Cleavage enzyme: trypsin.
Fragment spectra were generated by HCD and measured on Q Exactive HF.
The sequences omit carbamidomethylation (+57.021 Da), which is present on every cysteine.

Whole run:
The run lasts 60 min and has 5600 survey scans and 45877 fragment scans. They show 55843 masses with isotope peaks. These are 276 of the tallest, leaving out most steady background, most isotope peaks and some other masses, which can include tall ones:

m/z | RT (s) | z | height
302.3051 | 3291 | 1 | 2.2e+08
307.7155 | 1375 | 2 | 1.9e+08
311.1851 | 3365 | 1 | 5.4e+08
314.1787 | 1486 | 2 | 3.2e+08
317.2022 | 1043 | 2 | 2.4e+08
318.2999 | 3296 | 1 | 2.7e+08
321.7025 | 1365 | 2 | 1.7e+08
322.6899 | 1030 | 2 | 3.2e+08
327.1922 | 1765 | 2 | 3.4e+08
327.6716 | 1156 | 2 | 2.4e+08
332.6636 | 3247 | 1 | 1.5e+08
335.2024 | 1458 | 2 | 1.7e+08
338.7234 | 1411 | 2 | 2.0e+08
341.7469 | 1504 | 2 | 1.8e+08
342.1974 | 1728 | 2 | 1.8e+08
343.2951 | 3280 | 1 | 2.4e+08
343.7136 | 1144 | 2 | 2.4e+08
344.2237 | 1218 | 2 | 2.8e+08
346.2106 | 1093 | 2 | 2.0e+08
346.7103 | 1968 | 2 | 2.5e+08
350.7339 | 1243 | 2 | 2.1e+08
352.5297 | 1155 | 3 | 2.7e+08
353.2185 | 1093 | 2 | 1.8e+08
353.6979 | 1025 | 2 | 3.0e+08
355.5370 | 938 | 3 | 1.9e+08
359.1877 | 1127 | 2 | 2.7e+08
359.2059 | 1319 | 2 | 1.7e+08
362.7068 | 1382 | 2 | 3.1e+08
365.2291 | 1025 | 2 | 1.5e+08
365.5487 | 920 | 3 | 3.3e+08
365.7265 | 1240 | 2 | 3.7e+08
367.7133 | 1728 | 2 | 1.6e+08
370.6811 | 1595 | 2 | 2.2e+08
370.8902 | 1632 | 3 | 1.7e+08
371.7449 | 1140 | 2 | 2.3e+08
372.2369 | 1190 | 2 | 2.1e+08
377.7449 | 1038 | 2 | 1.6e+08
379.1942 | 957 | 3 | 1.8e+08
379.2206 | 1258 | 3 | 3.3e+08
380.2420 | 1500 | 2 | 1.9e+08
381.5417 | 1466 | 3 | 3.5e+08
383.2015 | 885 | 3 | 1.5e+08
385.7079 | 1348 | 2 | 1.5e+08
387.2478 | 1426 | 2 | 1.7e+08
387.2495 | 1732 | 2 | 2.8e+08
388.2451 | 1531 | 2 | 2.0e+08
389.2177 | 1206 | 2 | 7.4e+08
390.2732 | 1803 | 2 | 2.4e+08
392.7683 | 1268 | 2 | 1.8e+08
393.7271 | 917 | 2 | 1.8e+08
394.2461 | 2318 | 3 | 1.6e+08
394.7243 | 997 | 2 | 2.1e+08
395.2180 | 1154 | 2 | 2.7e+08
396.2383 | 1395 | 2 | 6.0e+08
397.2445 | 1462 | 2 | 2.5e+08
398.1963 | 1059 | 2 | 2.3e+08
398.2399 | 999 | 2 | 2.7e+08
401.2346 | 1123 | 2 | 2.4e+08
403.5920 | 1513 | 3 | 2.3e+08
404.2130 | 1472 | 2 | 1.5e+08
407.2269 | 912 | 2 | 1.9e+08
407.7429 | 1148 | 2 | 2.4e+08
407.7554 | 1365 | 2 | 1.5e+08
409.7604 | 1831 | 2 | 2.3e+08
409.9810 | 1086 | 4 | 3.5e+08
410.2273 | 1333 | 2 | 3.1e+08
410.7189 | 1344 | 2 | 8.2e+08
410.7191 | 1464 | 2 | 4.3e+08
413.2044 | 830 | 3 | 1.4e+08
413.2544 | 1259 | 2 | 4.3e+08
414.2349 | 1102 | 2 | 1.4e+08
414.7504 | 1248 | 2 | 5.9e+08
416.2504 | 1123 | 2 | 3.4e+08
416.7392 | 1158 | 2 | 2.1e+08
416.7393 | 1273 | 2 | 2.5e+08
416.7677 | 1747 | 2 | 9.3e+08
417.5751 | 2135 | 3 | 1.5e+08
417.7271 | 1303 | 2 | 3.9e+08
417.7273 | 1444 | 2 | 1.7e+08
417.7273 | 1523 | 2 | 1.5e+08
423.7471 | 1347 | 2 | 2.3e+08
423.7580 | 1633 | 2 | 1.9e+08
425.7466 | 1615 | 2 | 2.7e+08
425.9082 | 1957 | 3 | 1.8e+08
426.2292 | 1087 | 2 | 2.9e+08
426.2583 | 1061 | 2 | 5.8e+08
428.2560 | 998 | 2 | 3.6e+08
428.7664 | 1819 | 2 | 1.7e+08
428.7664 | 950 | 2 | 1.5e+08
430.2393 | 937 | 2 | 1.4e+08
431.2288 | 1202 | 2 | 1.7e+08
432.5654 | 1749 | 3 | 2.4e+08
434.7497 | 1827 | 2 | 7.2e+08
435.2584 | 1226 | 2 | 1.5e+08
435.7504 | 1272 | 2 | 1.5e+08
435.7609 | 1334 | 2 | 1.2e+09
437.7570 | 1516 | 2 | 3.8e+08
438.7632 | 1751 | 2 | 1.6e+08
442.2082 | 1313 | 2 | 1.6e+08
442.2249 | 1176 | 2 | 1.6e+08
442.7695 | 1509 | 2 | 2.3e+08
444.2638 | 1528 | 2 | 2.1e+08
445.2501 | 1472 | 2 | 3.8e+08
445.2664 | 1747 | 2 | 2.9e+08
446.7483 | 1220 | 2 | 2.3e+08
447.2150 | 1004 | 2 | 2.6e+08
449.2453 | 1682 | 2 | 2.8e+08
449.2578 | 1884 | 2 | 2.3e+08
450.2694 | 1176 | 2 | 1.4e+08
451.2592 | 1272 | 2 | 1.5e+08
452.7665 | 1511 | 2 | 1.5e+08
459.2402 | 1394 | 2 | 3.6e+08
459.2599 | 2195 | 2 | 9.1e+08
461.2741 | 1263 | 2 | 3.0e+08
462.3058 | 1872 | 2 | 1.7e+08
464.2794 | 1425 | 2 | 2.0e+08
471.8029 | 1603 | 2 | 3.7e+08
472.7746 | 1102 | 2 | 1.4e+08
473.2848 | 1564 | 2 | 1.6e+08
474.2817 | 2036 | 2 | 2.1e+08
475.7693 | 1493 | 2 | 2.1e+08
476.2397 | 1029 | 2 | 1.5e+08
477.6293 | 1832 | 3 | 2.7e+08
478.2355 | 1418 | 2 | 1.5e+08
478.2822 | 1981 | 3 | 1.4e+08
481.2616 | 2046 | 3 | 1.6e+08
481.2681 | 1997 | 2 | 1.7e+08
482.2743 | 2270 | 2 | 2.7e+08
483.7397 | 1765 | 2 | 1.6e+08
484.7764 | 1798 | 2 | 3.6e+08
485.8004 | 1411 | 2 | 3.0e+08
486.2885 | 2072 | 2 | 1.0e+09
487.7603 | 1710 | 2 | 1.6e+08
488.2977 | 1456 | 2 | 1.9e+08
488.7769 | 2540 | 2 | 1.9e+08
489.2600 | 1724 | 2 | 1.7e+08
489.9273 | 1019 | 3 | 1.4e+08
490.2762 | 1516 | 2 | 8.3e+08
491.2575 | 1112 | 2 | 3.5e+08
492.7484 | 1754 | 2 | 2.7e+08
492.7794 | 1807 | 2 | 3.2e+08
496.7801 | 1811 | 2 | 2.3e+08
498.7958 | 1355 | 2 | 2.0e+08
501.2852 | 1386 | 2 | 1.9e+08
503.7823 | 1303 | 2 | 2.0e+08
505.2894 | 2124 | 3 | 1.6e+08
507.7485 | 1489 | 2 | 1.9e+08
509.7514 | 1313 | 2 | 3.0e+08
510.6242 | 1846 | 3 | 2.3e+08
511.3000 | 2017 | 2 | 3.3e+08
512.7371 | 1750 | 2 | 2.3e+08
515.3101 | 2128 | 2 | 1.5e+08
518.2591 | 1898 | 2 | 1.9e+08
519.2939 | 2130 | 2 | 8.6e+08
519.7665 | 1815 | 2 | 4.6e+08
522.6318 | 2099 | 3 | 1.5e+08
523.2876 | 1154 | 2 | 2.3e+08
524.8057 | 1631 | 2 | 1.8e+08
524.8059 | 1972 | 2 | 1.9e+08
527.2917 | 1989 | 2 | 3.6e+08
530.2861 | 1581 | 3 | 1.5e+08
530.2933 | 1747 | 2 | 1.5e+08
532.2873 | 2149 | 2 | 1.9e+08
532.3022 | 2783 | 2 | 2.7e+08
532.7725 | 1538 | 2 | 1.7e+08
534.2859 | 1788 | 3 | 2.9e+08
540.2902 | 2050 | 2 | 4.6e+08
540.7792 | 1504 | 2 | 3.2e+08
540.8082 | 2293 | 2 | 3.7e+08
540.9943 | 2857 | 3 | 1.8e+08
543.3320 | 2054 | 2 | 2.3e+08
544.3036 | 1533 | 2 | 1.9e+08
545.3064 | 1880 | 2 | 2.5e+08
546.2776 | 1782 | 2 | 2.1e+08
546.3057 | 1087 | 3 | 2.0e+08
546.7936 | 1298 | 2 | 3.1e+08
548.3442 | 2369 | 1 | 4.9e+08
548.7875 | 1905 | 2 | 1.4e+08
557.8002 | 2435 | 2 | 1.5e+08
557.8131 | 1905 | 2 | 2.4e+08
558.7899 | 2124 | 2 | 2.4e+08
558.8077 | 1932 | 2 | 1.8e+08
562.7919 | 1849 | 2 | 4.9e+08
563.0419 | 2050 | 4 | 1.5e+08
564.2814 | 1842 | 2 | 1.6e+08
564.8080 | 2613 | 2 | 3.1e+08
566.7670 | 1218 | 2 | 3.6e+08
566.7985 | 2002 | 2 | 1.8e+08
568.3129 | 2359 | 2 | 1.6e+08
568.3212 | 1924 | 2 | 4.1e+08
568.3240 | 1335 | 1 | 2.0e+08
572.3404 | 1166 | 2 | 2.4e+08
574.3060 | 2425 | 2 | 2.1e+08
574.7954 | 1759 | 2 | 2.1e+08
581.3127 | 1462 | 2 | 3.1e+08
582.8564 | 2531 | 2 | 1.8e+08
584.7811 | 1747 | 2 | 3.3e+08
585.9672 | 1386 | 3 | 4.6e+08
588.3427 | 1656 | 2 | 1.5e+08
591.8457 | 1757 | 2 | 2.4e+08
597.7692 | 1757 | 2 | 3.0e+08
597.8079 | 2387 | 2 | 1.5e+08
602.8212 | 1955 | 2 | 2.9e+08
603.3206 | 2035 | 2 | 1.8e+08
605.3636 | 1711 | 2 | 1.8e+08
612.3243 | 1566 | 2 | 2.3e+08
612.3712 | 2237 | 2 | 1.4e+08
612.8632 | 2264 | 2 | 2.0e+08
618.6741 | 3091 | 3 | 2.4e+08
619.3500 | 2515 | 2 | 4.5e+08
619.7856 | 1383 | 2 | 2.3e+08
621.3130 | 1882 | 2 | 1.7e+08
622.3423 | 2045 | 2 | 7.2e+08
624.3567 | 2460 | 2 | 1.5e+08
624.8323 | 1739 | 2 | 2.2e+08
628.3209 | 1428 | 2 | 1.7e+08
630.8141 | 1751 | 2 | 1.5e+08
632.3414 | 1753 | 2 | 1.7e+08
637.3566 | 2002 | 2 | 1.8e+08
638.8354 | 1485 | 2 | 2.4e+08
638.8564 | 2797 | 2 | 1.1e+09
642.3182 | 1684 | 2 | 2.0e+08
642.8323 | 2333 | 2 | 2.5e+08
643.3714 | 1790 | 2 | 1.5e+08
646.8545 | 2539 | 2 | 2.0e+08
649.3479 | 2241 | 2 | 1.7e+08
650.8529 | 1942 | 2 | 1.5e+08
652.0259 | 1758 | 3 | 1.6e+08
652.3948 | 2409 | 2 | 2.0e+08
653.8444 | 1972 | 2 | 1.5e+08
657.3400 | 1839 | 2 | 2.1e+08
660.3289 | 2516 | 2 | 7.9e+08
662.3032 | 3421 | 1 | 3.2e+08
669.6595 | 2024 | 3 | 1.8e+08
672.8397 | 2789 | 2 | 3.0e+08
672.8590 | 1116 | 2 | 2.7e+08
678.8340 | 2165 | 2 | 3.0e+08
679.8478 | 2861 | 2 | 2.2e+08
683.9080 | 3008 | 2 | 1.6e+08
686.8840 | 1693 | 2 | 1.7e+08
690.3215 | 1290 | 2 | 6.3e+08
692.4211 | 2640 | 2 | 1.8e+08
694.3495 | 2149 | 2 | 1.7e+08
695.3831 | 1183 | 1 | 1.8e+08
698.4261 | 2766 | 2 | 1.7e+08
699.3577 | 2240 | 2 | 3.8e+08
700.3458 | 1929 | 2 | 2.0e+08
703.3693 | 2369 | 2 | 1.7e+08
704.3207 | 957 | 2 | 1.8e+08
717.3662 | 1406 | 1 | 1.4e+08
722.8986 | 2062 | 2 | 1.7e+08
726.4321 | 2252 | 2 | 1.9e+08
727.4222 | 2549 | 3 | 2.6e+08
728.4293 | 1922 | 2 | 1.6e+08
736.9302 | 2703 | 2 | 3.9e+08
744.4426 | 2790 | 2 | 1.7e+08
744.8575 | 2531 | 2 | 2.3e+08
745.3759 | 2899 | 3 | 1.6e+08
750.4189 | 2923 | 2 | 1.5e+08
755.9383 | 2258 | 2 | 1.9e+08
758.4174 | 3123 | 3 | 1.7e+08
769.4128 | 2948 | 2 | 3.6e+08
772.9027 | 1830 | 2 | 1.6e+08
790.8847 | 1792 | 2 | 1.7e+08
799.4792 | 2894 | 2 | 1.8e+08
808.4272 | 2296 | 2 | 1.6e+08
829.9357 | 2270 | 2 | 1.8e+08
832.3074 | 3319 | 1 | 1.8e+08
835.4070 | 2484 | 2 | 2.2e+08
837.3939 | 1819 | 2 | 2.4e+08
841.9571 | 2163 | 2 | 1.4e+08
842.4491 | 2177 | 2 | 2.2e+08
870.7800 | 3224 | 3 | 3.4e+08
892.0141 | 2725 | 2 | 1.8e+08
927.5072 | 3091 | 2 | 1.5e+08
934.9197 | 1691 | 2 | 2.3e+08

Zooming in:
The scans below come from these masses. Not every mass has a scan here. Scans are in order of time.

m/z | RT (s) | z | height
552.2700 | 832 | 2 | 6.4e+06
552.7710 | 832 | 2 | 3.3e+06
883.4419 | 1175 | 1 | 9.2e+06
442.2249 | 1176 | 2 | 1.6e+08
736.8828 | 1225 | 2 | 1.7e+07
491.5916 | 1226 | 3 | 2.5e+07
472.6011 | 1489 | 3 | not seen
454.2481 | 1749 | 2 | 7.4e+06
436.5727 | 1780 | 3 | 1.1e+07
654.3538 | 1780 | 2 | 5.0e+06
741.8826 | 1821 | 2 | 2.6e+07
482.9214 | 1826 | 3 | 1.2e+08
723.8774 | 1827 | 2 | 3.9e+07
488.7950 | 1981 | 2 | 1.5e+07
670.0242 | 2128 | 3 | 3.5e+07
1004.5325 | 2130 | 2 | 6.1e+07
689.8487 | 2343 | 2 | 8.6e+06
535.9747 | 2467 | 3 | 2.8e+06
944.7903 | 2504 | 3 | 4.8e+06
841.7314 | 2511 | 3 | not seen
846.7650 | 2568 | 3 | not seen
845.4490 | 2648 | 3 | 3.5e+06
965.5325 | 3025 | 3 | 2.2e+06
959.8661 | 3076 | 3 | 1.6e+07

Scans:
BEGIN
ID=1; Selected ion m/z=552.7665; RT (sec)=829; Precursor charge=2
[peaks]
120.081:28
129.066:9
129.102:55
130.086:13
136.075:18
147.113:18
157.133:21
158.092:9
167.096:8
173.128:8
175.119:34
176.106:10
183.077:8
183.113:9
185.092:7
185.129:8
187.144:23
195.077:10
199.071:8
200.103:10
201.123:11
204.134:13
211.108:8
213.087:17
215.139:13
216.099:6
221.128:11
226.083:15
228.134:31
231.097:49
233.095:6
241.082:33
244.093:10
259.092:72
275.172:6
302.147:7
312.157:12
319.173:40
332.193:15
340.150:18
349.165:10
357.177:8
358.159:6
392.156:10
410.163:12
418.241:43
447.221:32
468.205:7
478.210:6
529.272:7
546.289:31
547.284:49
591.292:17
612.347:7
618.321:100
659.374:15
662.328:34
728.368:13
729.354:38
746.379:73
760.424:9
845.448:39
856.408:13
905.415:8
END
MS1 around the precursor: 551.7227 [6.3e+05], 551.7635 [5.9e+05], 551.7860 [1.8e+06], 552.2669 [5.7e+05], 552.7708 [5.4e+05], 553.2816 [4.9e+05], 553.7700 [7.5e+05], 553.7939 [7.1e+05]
Matches:
- EEVQAEVGSR with an M+1 precursor	high, 90%
Ion assignments: 158.092 y1-NH3; 175.119 y1; 200.103 int. QA; 228.134 int. VQ; 231.097 a2; 241.082 b2-H2O; 259.092 b2; 302.147 y3-NH3; 319.173 y3; 340.150 b3-H2O; 357.177 int. EVQ; 358.159 b3; 418.241 y4; 468.205 b4-H2O; 529.272 y5-H2O; 547.284 y5; 618.321 y6; 728.368 y7-H2O; 729.354 y7-NH3; 746.379 y7; 845.448 y8

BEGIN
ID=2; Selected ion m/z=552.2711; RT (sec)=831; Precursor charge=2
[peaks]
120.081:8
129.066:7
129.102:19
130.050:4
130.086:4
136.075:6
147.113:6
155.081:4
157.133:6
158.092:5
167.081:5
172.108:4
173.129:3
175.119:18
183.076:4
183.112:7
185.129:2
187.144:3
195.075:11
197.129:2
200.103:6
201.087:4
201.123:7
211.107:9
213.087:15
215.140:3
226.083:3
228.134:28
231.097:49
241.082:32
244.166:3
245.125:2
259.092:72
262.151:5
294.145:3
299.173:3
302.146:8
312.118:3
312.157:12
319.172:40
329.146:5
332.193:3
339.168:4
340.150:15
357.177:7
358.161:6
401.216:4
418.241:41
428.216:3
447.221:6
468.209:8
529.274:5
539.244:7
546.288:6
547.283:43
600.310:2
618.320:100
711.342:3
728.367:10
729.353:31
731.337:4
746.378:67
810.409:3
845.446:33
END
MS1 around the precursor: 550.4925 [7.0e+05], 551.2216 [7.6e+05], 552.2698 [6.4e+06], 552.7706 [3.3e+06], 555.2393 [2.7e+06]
Matches:
- EEVQAEVGSR	very high, 99%
Ion assignments: 158.092 y1-NH3; 172.108 int. QA-CO; 175.119 y1; 183.076 int. AE-H2O; 200.103 int. QA; 201.087 int. AE; 228.134 int. VQ; 231.097 a2; 241.082 b2-H2O; 245.125 y2-NH3; 259.092 b2; 262.151 y2; 299.173 int. VQA; 302.146 y3-NH3; 319.172 y3; 329.146 int. QAE; 339.168 int. EVQ-H2O; 340.150 b3-H2O; 357.177 int. EVQ; 358.161 b3; 401.216 y4-NH3; 418.241 y4; 428.216 int. EVQA; 468.209 b4-H2O; 529.274 y5-H2O; 539.244 b5-H2O; 547.283 y5; 600.310 y6-H2O; 618.320 y6; 728.367 y7-H2O; 729.353 y7-NH3; 746.378 y7; 845.446 y8

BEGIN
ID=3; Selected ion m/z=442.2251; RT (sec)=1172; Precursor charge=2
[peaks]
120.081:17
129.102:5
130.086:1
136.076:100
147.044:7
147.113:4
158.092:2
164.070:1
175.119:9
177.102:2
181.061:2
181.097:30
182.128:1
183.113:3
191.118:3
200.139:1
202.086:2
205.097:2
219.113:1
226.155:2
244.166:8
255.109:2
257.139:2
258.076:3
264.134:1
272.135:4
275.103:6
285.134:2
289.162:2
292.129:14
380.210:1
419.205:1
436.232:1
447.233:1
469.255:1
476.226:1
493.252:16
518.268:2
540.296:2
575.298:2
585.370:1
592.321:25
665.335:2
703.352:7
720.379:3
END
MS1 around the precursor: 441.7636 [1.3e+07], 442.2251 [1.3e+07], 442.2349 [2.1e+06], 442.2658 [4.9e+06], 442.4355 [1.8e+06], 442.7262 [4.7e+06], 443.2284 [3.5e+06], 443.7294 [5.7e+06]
Matches:
- YQVGFNR	very high, 99%
Ion assignments: 120.081 Imm-F; 136.076 Imm-Y; 158.092 y1-NH3; 175.119 y1; 177.102 int. GF-CO; 205.097 int. GF; 264.134 a2; 272.135 y2-NH3; 275.103 b2-NH3; 289.162 y2; 292.129 b2; 419.205 y3-NH3; 436.232 y3; 476.226 y4-NH3; 493.252 y4; 575.298 y5-NH3; 592.321 y5; 703.352 y6-NH3; 720.379 y6

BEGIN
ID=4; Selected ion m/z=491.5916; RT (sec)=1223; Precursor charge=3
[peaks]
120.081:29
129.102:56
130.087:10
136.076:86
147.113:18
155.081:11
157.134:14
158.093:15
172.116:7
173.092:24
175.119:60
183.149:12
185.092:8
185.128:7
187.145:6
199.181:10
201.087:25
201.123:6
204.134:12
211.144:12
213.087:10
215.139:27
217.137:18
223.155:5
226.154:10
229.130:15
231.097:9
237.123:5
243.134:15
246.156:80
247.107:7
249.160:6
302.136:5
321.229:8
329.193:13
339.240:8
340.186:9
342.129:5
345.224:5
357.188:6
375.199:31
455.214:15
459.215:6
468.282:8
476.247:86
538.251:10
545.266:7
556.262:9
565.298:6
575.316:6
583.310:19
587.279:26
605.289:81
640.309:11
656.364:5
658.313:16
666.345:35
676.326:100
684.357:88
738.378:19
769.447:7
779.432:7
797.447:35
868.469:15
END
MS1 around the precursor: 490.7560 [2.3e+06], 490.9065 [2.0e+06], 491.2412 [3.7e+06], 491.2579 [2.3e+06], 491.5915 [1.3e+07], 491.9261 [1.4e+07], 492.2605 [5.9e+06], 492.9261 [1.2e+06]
Matches:
- KPLEDTLAETEAR	very high, 99%
Ion assignments: 157.134 int. LA-CO; 158.093 y1-NH3; 173.092 int. AE-CO; 175.119 y1; 183.149 int. PL-CO; 185.128 int. LA; 187.145 int. TL-CO; 201.087 int. AE; 211.144 int. PL; 213.087 int. ET-H2O; 215.139 int. TL; 226.154 b2; 229.130 y2-NH3; 231.097 int. ET; 243.134 int. LE; 246.156 y2; 302.136 int. AET; 321.229 b3-H2O; 339.240 b3; 340.186 int. PLE; 357.188 y3-H2O; 375.199 y3; 455.214 int. PLED; 459.215 y4-NH3; 468.282 b4; 476.247 y4; 556.262 int. PLEDT; 565.298 b5-H2O; 583.310 b5; 587.279 y5-H2O; 605.289 y5; 656.364 a6; 658.313 y6-H2O; 666.345 b6-H2O; 676.326 y6; 684.357 b6; 769.447 a7; 779.432 b7-H2O; 797.447 b7

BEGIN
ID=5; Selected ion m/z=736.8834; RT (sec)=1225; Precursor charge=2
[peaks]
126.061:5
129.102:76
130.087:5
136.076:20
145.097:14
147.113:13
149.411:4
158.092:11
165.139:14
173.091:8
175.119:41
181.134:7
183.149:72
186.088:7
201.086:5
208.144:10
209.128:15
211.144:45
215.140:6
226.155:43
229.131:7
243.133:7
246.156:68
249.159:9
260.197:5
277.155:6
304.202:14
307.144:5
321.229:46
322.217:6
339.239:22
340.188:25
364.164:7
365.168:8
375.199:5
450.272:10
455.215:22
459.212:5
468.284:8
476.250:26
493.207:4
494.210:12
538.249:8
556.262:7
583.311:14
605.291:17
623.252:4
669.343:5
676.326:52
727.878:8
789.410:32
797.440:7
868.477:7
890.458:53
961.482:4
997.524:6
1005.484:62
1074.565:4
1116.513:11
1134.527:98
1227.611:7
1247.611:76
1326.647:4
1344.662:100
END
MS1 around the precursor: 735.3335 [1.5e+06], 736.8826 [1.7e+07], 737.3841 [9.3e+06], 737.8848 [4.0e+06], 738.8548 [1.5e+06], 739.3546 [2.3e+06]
Same neutral mass as scan 4, at another charge and at about the same time. The peaks in common include that scan's b5, b7, y1, y2, y3, y4, y5 and y6.
Matches:
- KPLEDTLAETEAR	very high, 99%
Ion assignments: 158.092 y1-NH3; 173.091 int. AE-CO; 175.119 y1; 183.149 int. PL-CO; 201.086 int. AE; 208.144 b2-H2O; 209.128 b2-NH3; 211.144 int. PL; 215.140 int. TL; 226.155 b2; 229.131 y2-NH3; 243.133 int. LE; 246.156 y2; 321.229 b3-H2O; 339.239 b3; 340.188 int. PLE; 375.199 y3; 450.272 b4-H2O; 455.215 int. PLED; 468.284 b4; 476.250 y4; 556.262 int. PLEDT; 583.311 b5; 605.291 y5; 669.343 int. PLEDTL; 676.326 y6; 727.878 parent-H2O++; 789.410 y7; 797.440 b7; 868.477 b8; 890.458 y8; 997.524 b9; 1005.484 y9; 1116.513 y10-H2O; 1134.527 y10; 1227.611 b11; 1247.611 y11; 1326.647 y12-H2O; 1344.662 y12

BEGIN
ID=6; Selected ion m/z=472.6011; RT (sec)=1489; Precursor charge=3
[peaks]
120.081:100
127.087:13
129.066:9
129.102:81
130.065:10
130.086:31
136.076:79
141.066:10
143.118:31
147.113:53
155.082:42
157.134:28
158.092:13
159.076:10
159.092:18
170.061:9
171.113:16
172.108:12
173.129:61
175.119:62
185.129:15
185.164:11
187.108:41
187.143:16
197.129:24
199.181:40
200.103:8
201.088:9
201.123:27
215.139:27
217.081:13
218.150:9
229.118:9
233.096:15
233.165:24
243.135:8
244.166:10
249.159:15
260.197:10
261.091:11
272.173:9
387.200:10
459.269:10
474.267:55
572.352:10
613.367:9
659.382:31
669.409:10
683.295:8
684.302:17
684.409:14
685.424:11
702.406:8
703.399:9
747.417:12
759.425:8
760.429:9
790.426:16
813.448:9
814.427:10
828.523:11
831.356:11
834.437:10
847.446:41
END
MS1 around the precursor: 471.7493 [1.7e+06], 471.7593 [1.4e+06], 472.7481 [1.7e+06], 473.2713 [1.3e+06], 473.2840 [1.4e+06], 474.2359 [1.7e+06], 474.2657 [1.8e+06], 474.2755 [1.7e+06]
Matches: no reliable match

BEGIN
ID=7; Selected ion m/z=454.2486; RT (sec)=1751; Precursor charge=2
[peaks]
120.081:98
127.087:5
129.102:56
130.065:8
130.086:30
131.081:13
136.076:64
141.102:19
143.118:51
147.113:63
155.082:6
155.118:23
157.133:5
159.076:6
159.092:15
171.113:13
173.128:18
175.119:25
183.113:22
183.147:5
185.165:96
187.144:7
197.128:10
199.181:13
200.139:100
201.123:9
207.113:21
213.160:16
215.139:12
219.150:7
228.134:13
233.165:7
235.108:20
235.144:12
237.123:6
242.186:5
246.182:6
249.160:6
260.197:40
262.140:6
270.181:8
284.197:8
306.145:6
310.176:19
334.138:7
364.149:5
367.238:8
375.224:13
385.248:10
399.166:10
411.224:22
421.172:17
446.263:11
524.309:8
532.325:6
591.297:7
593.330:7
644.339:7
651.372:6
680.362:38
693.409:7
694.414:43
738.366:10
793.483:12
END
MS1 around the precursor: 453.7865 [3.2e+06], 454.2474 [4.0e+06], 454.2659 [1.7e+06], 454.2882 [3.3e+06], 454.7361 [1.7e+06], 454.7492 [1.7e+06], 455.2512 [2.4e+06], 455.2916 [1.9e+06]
Matches:
- NISFADLK	high, 95%
Ion assignments: 120.081 Imm-F; 129.102 y1-H2O; 130.086 y1-NH3; 147.113 y1; 200.139 a2; 228.134 b2; 242.186 y2-H2O; 260.197 y2; 306.145 int. SFA; 334.138 int. FAD; 375.224 y3; 421.172 int. SFAD; 446.263 y4; 593.330 y5; 680.362 y6

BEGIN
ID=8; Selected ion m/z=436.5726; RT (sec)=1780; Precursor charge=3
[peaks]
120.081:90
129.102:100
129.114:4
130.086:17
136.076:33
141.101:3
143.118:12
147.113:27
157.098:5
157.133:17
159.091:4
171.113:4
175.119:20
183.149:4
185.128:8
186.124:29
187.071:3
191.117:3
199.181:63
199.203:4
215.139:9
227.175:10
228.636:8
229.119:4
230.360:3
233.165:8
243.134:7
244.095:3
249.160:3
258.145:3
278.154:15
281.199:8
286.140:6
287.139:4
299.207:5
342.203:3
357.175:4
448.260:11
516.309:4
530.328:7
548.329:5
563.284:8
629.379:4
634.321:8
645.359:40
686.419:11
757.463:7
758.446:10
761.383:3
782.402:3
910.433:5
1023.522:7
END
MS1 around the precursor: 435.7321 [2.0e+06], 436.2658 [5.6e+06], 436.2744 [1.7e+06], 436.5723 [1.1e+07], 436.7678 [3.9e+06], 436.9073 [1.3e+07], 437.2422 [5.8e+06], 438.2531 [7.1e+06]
Matches:
- VGKLEFADGLMK	very high, 99%
Ion assignments: 120.081 Imm-F; 129.102 a2; 130.086 y1-NH3; 143.118 int. GL-CO; 147.113 y1; 157.098 b2; 171.113 int. GL; 186.124 int. GK; 187.071 int. AD; 215.139 int. LE-CO; 243.134 int. LE; 244.095 int. ADG; 278.154 y2; 286.140 int. DGL; 299.207 int. GKL; 357.175 int. ADGL; 448.260 y4; 563.284 y5; 634.321 y6; 910.433 y8; 1023.522 y9

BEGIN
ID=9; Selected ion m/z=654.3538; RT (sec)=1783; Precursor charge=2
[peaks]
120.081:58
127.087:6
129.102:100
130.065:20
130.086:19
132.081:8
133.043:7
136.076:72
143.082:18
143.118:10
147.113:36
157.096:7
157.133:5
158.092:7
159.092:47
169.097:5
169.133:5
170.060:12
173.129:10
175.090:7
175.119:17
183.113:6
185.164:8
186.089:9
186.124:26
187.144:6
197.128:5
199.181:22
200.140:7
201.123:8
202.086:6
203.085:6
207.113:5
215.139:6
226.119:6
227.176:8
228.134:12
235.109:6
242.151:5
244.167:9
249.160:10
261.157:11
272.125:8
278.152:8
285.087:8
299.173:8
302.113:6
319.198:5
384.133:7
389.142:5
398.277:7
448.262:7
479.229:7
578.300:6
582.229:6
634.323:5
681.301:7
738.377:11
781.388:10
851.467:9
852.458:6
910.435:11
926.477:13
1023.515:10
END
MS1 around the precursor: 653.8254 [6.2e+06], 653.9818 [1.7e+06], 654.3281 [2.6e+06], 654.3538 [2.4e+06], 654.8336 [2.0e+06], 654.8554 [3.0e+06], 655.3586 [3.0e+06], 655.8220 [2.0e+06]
Same neutral mass as scan 8, in a different charge state and at about the same time. Shared peaks include scan 8's b2, y1, y2, y4, y6, y8 and y9.
Matches:
- VGKLEFADGLMK	very high, 99%
Ion assignments: 120.081 Imm-F; 129.102 a2; 130.086 y1-NH3; 147.113 y1; 157.096 b2; 278.152 y2; 398.277 b4; 448.262 y4; 634.323 y6; 781.388 y7; 910.435 y8; 1023.515 y9

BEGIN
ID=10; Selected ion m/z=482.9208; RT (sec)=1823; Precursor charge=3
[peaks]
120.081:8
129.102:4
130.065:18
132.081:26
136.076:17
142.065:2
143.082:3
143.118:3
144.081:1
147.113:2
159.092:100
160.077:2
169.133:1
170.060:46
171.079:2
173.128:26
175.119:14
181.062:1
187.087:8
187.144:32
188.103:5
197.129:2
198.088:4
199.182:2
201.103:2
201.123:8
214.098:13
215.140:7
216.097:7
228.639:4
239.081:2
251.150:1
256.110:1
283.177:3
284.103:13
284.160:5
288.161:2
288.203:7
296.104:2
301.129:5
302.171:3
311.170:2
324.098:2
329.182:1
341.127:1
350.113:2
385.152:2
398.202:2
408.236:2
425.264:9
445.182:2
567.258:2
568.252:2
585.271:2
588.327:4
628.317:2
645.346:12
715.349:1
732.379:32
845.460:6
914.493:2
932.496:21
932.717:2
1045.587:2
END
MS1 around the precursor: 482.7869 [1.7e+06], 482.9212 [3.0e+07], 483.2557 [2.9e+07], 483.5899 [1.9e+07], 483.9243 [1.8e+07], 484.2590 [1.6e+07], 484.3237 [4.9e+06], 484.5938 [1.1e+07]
Matches:
- WNTISISGYHIR	very high, 99%
Ion assignments: 136.076 Imm-Y; 159.092 Imm-W; 173.128 int. IS-CO; 175.119 y1; 187.144 int. TI-CO; 188.103 int. NT-CO; 197.129 int. TI-H2O; 198.088 int. NT-H2O; 201.123 int. IS; 215.140 int. TI; 216.097 int. NT; 251.150 int. HI; 284.103 b2-NH3; 284.160 int. TIS-H2O; 288.203 y2; 301.129 b2; 302.171 int. TIS; 311.170 int. NTI-H2O; 329.182 int. NTI; 385.152 b3-NH3; 408.236 y3-NH3; 425.264 y3; 445.182 int. SGYH; 585.271 b5-NH3; 588.327 y4; 628.317 y5-NH3; 645.346 y5; 715.349 y6-NH3; 732.379 y6; 845.460 y7; 914.493 y8-H2O; 932.496 y8; 1045.587 y9

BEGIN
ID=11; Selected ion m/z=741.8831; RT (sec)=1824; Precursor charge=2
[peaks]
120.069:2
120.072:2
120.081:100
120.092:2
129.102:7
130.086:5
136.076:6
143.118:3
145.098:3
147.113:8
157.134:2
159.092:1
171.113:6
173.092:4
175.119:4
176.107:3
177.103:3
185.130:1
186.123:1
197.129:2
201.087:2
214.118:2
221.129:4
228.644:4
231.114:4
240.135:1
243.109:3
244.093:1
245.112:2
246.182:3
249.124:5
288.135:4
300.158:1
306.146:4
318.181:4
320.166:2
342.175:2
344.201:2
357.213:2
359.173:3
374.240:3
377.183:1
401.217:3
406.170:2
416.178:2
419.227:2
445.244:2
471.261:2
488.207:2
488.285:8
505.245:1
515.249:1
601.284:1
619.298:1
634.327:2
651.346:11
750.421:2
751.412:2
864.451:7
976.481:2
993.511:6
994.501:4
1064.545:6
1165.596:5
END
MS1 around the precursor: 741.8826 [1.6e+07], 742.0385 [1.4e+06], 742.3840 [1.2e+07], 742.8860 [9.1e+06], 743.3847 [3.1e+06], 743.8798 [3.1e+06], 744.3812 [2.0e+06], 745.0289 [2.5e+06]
Matches:
- LGFTAENVYNQVK	very high, 99%
Ion assignments: 120.081 Imm-F; 129.102 y1-H2O; 130.086 y1-NH3; 136.076 Imm-Y; 143.118 a2; 145.098 int. TA-CO; 147.113 y1; 171.113 b2; 173.092 int. TA; 186.123 int. NV-CO; 201.087 int. AE; 214.118 int. NV; 221.129 int. FT-CO; 231.114 int. FT-H2O; 243.109 int. NQ; 244.093 int. EN; 246.182 y2; 249.124 int. FT; 288.135 int. GFT-H2O; 306.146 int. GFT; 318.181 b3; 342.175 int. NQV; 357.213 y3-NH3; 374.240 y3; 377.183 int. NVY; 401.217 b4-H2O; 406.170 int. YNQ; 416.178 int. TAEN; 419.227 b4; 471.261 y4-NH3; 488.285 y4; 619.298 b6; 634.327 y5-NH3; 651.346 y5; 750.421 y6; 864.451 y7; 976.481 y8-NH3; 993.511 y8; 1064.545 y9; 1165.596 y10

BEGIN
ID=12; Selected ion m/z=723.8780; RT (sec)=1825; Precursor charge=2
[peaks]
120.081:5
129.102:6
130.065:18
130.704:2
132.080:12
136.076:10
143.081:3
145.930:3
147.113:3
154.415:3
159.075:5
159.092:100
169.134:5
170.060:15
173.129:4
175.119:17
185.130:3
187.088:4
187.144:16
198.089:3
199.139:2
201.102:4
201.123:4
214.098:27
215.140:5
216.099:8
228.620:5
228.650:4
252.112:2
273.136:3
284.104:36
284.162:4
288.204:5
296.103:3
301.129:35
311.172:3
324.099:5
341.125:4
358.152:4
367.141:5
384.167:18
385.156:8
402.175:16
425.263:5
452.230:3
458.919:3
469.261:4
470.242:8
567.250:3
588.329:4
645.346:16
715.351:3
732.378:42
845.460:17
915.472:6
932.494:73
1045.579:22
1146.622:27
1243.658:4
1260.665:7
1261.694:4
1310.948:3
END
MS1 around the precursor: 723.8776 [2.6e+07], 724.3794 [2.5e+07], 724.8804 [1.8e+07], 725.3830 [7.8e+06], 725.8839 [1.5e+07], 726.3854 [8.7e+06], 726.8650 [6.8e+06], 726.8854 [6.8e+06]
The same neutral mass as scan 10, in a different charge state and at about the same time. Recurring here: that scan's y2, y3, y4, y5, y6, y7, y8 and y9.
Matches:
- WNTISISGYHIR	very high, 99%
Ion assignments: 136.076 Imm-Y; 159.092 Imm-W; 173.129 int. IS-CO; 175.119 y1; 187.144 int. TI-CO; 198.089 int. NT-H2O; 201.123 int. IS; 215.140 int. TI; 216.099 int. NT; 273.136 a2; 284.104 b2-NH3; 288.204 y2; 301.129 b2; 358.152 int. GYH; 384.167 b3-H2O; 385.156 b3-NH3; 402.175 b3; 425.263 y3; 588.329 y4; 645.346 y5; 715.351 parent-NH3++; 732.378 y6; 845.460 y7; 915.472 y8-NH3; 932.494 y8; 1045.579 y9; 1146.622 y10; 1243.658 y11-NH3; 1260.665 y11

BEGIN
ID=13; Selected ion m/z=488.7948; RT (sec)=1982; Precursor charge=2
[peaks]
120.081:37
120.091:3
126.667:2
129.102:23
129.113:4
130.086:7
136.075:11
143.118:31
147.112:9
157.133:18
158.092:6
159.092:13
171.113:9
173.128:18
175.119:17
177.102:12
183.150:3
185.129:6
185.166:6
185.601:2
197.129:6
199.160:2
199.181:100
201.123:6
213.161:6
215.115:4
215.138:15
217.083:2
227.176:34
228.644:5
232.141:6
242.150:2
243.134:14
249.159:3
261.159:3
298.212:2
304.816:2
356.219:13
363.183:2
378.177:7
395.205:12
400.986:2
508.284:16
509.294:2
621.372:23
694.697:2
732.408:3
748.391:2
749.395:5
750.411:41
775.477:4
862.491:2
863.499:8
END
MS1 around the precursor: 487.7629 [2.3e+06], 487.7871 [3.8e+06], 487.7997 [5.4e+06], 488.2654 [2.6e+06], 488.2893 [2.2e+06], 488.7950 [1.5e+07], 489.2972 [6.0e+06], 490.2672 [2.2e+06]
Matches:
- LLEIIYGR	very high, 99%
Ion assignments: 129.113 Imm-R; 136.075 Imm-Y; 158.092 y1-NH3; 175.119 y1; 199.181 a2; 215.115 y2-NH3; 215.138 int. LE-CO; 227.176 b2; 232.141 y2; 243.134 int. LE; 356.219 b3; 378.177 y3-NH3; 395.205 y3; 508.284 y4; 621.372 y5; 732.408 y6-H2O; 750.411 y6; 863.499 y7

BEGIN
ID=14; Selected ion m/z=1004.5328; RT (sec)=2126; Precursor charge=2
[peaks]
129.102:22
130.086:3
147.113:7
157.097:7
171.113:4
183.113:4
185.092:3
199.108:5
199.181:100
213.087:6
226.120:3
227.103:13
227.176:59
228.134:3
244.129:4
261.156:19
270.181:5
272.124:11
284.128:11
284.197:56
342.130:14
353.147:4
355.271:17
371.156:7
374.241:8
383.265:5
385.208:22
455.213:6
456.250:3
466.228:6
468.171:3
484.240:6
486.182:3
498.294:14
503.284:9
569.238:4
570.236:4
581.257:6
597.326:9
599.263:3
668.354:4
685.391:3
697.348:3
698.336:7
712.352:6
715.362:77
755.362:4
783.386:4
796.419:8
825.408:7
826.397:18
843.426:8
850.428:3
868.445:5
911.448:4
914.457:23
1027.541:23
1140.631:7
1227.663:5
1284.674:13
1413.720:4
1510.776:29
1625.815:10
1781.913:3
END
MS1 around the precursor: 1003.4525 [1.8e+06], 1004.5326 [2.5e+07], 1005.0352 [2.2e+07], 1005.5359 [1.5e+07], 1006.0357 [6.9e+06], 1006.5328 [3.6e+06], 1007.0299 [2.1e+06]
Matches:
- IIGVDPEGSILAQPDELNK	very high, 99%
Ion assignments: 129.102 y1-H2O; 130.086 y1-NH3; 147.113 y1; 157.097 int. GV; 171.113 int. IG; 185.092 int. DP-CO; 199.108 int. PE-CO; 199.181 a2; 213.087 int. DP; 226.120 int. QP; 227.103 int. PE; 227.176 b2; 228.134 int. LN; 244.129 y2-NH3; 261.156 y2; 270.181 int. IGV; 272.124 int. GVD; 284.197 b3; 342.130 int. DPE; 355.271 a4; 371.156 int. PEGS; 374.241 y3; 383.265 b4; 385.208 int. IGVD; 455.213 int. PDEL; 484.240 int. PEGSI; 498.294 b5; 503.284 y4; 597.326 int. PEGSIL; 697.348 y6-H2O; 698.336 y6-NH3; 715.362 y6; 825.408 y7-H2O; 826.397 y7-NH3; 843.426 y7; 850.428 b9-H2O; 868.445 b9; 914.457 y8; 1027.541 y9; 1140.631 y10; 1227.663 y11; 1284.674 y12; 1413.720 y13; 1510.776 y14; 1625.815 y15; 1781.913 y17

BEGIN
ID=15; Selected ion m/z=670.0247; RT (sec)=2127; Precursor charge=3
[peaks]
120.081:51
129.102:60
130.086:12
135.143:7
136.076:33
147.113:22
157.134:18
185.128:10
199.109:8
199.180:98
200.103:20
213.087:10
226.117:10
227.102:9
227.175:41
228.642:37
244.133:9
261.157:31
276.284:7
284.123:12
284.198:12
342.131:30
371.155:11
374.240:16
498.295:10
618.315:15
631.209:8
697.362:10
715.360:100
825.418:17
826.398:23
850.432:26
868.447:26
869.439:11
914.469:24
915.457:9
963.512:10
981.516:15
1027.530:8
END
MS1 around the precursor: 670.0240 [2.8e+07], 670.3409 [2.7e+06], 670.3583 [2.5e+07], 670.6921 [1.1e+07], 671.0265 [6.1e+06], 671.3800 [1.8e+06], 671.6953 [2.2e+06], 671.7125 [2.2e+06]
Same neutral mass as scan 14, at another charge and at about the same time. Recurring here: that scan's b5, b9, y1, y2, y3, y6, y8 and y9.
Matches:
- IIGVDPEGSILAQPDELNK	very high, 99%
Ion assignments: 129.102 y1-H2O; 130.086 y1-NH3; 147.113 y1; 157.134 int. LA-CO; 185.128 int. LA; 199.109 int. PE-CO; 199.180 a2; 200.103 int. AQ; 213.087 int. DP; 226.117 int. QP; 227.102 int. PE; 227.175 b2; 244.133 y2-NH3; 261.157 y2; 284.123 int. PEG; 284.198 b3; 342.131 int. DPE; 371.155 int. PEGS; 374.240 y3; 498.295 b5; 618.315 y5; 697.362 y6-H2O; 715.360 y6; 825.418 y7-H2O; 826.398 y7-NH3; 850.432 b9-H2O; 868.447 b9; 914.469 y8; 963.512 b10-H2O; 981.516 b10; 1027.530 y9

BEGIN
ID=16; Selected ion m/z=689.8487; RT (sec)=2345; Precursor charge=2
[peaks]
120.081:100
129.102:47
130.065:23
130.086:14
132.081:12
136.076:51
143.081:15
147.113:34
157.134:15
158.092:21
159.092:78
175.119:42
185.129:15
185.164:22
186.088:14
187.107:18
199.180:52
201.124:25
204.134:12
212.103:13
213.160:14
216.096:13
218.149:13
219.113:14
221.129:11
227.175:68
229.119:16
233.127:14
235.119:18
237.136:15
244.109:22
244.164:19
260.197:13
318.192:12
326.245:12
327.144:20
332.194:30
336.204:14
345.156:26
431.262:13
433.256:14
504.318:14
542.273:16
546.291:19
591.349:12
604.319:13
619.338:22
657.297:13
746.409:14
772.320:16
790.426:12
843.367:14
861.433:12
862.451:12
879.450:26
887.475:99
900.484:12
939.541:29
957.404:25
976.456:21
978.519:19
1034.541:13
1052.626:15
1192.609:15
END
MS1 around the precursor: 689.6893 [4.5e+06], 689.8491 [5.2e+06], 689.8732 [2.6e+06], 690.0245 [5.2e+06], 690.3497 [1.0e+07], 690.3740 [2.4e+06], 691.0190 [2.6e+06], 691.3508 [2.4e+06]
Matches:
- WGTFPSVSVGWR	very high, 99%
Ion assignments: 120.081 Imm-F; 158.092 y1-NH3; 159.092 Imm-W; 175.119 y1; 244.109 b2; 327.144 b3-H2O; 345.156 b3; 604.319 y5; 790.426 y7; 887.475 y8; 1034.541 y9; 1192.609 y11

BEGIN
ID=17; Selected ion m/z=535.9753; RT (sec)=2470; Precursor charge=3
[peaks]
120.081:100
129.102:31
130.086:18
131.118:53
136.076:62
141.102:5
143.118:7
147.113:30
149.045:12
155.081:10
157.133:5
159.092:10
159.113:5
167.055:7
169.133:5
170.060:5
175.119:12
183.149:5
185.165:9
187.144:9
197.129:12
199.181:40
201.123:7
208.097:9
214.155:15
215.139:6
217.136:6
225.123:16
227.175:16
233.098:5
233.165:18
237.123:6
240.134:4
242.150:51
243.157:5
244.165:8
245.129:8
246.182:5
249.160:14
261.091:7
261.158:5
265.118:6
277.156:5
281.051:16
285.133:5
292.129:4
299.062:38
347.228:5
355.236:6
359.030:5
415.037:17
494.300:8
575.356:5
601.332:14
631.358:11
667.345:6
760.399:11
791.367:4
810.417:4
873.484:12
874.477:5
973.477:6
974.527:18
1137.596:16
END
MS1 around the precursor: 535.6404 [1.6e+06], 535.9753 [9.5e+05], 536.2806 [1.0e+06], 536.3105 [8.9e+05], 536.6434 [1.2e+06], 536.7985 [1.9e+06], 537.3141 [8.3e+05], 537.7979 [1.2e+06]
Matches:
- LQIIYTIEHFTVK with an M+1 precursor	very high, 99%
Ion assignments: 120.081 Imm-F; 129.102 y1-H2O; 130.086 y1-NH3; 136.076 Imm-Y; 147.113 y1; 187.144 int. TI-CO; 197.129 int. TI-H2O; 199.181 int. II-CO; 201.123 int. TV; 214.155 a2; 215.139 int. TI; 225.123 b2-NH3; 227.175 int. II; 237.123 int. YT-CO; 242.150 b2; 246.182 y2; 249.160 int. IY-CO; 265.118 int. YT; 277.156 int. IY; 285.133 int. HF; 347.228 y3; 355.236 b3; 494.300 y4; 631.358 y5; 760.399 y6; 873.484 y7; 974.527 y8; 1137.596 y9

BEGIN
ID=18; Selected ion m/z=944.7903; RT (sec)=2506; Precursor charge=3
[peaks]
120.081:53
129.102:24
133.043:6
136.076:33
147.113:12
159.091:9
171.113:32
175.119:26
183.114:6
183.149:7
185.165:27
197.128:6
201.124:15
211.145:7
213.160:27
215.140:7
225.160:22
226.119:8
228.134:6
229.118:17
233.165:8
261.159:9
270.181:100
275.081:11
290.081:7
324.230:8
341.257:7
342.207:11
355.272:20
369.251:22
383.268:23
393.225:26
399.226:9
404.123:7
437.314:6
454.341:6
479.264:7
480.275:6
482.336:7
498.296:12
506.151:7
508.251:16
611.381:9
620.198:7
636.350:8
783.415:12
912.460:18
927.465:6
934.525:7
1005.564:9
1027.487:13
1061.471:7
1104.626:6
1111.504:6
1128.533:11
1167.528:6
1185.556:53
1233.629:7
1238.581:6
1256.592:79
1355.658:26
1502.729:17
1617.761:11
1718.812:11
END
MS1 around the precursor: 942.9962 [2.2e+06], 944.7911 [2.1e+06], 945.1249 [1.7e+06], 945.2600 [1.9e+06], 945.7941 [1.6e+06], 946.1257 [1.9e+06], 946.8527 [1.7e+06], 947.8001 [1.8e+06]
Matches:
- IGVLVEVNCETDFVAGTDEFKDFAR with an M+1 precursor	very high, 99%
Ion assignments: 120.081 Imm-F; 133.043 Imm-C(cam); 171.113 b2; 175.119 y1; 185.165 int. VL-CO; 201.124 int. VE-CO; 213.160 int. VL; 228.134 int. VAG; 229.118 int. VE; 270.181 b3; 275.081 int. NC; 290.081 int. CE; 355.272 a4; 369.251 int. GVLV; 383.268 b4; 393.225 y3; 404.123 int. NCE; 454.341 a5; 482.336 b5; 508.251 y4; 611.381 b6; 636.350 y5; 783.415 y6; 912.460 y7; 1027.487 y8; 1061.471 y18++; 1111.504 y9-NH3; 1128.533 y9; 1185.556 y10; 1238.581 y11-H2O; 1256.592 y11; 1355.658 y12; 1502.729 y13; 1617.761 y14; 1718.812 y15

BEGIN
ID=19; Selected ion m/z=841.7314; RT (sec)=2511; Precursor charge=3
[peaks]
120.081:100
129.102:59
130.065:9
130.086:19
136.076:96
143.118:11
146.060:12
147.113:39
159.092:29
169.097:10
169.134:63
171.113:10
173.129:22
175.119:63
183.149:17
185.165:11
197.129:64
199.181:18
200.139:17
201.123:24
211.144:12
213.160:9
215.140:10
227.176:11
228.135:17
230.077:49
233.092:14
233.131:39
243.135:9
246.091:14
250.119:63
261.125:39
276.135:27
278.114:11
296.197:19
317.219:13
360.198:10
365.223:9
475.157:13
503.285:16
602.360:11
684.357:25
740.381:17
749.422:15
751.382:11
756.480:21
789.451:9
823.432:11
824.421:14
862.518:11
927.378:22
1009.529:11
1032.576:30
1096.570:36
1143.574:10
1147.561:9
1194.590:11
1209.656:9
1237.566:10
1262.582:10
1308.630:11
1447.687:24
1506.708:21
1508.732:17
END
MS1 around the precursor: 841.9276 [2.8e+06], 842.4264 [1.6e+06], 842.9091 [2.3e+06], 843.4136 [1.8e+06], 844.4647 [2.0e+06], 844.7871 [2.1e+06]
Matches:
- NYPVVSIEDPFDQDDWAAWKK	high, 90%
Ion assignments: 120.081 Imm-F; 129.102 y1-H2O; 130.086 y1-NH3; 136.076 Imm-Y; 147.113 y1; 159.092 Imm-W; 250.119 a2; 278.114 b2; 296.197 int. PVV; 789.451 y6; 1147.561 y9; 1262.582 y10; 1506.708 y12

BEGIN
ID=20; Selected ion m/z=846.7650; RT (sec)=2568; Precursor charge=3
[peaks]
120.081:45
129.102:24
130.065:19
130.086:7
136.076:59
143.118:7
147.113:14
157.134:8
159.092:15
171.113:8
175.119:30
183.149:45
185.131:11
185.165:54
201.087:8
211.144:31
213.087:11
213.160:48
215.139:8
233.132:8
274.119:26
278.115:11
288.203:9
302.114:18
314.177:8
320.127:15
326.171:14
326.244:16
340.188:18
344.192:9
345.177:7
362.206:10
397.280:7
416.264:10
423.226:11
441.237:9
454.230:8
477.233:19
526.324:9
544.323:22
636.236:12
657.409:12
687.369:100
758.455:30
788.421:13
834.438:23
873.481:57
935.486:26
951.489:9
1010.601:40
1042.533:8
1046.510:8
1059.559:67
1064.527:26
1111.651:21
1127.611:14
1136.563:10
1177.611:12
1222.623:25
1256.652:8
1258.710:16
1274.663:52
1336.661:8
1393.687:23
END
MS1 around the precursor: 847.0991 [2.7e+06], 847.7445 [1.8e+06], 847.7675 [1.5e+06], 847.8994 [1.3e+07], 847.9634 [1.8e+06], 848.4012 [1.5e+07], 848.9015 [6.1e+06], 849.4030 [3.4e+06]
Matches:
- VILAEFDYNAQPLETFPIDQSK	very high, 99%
Ion assignments: 120.081 Imm-F; 129.102 y1-H2O; 130.086 y1-NH3; 136.076 Imm-Y; 147.113 y1; 157.134 int. LA-CO; 183.149 int. PL-CO; 185.131 int. LA; 185.165 a2; 201.087 int. AE; 211.144 int. PL; 213.160 b2; 278.115 int. YN; 326.171 int. PID; 326.244 b3; 340.188 int. PLE; 344.192 y6++; 345.177 y3-NH3; 362.206 y3; 397.280 b4; 441.237 int. PLET; 454.230 int. PIDQ; 477.233 y4; 526.324 b5; 687.369 y6; 788.421 b7; 834.438 y7; 935.486 y8; 951.489 b8; 1046.510 y9-H2O; 1064.527 y9; 1136.563 b10; 1177.611 y10; 1256.652 y11-H2O; 1274.663 y11
Likely interfering peptide: TAM[+15.9949]LFTPDLVLAQVR (2+), giving 175.119 y1; 320.127 b3; 1010.601 y9; 1111.651 y10; 1258.710 y11

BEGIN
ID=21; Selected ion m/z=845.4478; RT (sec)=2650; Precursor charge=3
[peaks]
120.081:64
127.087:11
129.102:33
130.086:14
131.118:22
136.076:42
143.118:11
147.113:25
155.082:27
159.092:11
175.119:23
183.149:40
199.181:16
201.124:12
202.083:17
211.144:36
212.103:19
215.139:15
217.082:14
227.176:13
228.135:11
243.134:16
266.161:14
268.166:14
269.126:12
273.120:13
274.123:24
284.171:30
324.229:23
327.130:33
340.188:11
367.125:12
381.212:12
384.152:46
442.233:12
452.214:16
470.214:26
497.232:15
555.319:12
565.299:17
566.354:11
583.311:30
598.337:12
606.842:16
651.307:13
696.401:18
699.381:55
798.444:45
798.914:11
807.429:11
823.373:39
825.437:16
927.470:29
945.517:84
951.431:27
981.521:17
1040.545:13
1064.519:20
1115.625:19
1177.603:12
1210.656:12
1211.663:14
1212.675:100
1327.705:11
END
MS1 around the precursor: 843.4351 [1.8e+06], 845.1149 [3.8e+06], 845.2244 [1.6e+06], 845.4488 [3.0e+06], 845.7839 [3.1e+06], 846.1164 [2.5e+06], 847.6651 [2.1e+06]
Matches:
- LCPIETPEGPNIGLISSLCVYAK with an M+3 precursor	low, 60%
- LCPIETPEGPN[+0.9840]IGLISSLCVYAK with an M+2 precursor	very low, 5%
Ion assignments, taking the likeliest candidate: 129.102 y1-H2O; 130.086 y1-NH3; 136.076 Imm-Y; 147.113 y1; 201.124 y2-NH3; 274.123 b2; 381.212 y3; 927.470 y8; 1040.545 y9; 1210.656 y11; 1211.663 y11 M+1; 1212.675 y11 M+2

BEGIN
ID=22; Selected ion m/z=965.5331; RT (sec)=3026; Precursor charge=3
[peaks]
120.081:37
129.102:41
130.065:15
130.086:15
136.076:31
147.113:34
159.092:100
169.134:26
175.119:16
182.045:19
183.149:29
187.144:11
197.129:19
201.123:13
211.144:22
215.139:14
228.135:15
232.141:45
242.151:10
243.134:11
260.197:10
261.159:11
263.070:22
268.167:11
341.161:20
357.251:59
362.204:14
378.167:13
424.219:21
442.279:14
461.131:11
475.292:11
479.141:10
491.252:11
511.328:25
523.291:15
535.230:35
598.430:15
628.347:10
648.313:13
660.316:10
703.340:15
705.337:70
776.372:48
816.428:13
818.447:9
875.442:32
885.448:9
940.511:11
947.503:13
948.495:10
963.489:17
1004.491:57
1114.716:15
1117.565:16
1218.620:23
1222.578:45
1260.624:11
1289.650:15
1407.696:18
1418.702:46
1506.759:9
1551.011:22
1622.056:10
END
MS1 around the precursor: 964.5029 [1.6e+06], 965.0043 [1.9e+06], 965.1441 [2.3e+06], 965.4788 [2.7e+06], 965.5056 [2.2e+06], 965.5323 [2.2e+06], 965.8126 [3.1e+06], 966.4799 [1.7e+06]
Matches:
- DM[+15.9949]SEVYTTNTIAPLLLGQAFLPLLKK with an M+2 precursor	high, 90%
Ion assignments: 120.081 Imm-F; 129.102 y1-H2O; 130.086 y1-NH3; 136.076 Imm-Y; 147.113 y1; 263.070 b2; 461.131 b4-H2O; 479.141 b4; 598.430 y5; 1114.716 y10; 1551.011 y14; 1622.056 y15

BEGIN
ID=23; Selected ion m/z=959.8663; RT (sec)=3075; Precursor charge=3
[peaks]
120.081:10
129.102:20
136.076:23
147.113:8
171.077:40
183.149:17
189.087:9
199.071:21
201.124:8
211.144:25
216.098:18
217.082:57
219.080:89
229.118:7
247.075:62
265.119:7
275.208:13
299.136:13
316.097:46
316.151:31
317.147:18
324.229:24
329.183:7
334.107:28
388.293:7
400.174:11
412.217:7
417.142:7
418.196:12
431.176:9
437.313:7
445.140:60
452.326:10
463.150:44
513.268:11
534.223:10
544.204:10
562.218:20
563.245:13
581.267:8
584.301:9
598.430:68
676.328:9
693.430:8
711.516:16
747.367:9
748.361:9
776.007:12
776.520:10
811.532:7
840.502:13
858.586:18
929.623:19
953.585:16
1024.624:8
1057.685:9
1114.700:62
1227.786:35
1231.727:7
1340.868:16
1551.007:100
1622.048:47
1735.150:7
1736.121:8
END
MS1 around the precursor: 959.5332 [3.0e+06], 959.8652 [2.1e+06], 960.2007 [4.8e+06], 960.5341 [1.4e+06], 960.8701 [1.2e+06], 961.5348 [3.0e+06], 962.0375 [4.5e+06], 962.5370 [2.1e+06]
Matches:
- DMSEVYTTNTIAPLLLGQAFLPLLKK with an M+1 precursor	very high, 98%
Ion assignments: 120.081 Imm-F; 129.102 y1-H2O; 136.076 Imm-Y; 147.113 y1; 183.149 int. PL-CO; 189.087 int. SE-CO; 199.071 int. SE-H2O; 201.124 int. EV-CO; 211.144 int. PL; 216.098 int. TN; 217.082 int. SE; 219.080 a2; 229.118 int. EV; 247.075 b2; 265.119 int. YT; 275.208 y2; 299.136 int. TTN-H2O; 316.097 b3-H2O; 316.151 int. SEV; 317.147 int. TTN; 324.229 int. PLL; 329.183 int. NTI; 334.107 b3; 388.293 y3; 418.196 int. TTNT; 437.313 int. PLLL; 445.140 b4-H2O; 452.326 int. PLLK; 463.150 b4; 534.223 a5; 544.204 b5-H2O; 562.218 b5; 598.430 y5; 711.516 y6; 776.007 y14++; 811.532 y15++; 858.586 y7; 929.623 y8; 1057.685 y9; 1114.700 y10; 1227.786 y11; 1340.868 y12; 1551.007 y14; 1622.048 y15

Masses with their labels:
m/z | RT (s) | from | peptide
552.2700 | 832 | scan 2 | EEVQAEVGSR
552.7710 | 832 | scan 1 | EEVQAEVGSR with an M+1 precursor
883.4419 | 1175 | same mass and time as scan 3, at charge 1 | YQVGFNR
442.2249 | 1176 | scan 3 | YQVGFNR
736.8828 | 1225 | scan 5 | KPLEDTLAETEAR
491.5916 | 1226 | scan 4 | KPLEDTLAETEAR
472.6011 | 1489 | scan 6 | unknown
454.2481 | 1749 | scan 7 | NISFADLK
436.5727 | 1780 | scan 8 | VGKLEFADGLMK
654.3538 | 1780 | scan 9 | VGKLEFADGLMK
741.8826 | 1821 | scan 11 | LGFTAENVYNQVK
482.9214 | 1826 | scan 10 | WNTISISGYHIR
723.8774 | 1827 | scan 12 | WNTISISGYHIR
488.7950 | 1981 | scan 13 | LLEIIYGR
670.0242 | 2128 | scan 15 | IIGVDPEGSILAQPDELNK
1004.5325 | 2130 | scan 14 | IIGVDPEGSILAQPDELNK
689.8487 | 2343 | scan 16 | WGTFPSVSVGWR
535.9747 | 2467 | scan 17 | LQIIYTIEHFTVK with an M+1 precursor
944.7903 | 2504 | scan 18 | IGVLVEVNCETDFVAGTDEFKDFAR with an M+1 precursor
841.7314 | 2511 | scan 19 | NYPVVSIEDPFDQDDWAAWKK
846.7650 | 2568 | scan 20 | VILAEFDYNAQPLETFPIDQSK
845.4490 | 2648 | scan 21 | LCPIETPEGPNIGLISSLCVYAK with an M+3 precursor (uncertain)
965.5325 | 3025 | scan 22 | DM[+15.9949]SEVYTTNTIAPLLLGQAFLPLLKK with an M+2 precursor
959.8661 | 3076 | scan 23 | DMSEVYTTNTIAPLLLGQAFLPLLKK with an M+1 precursor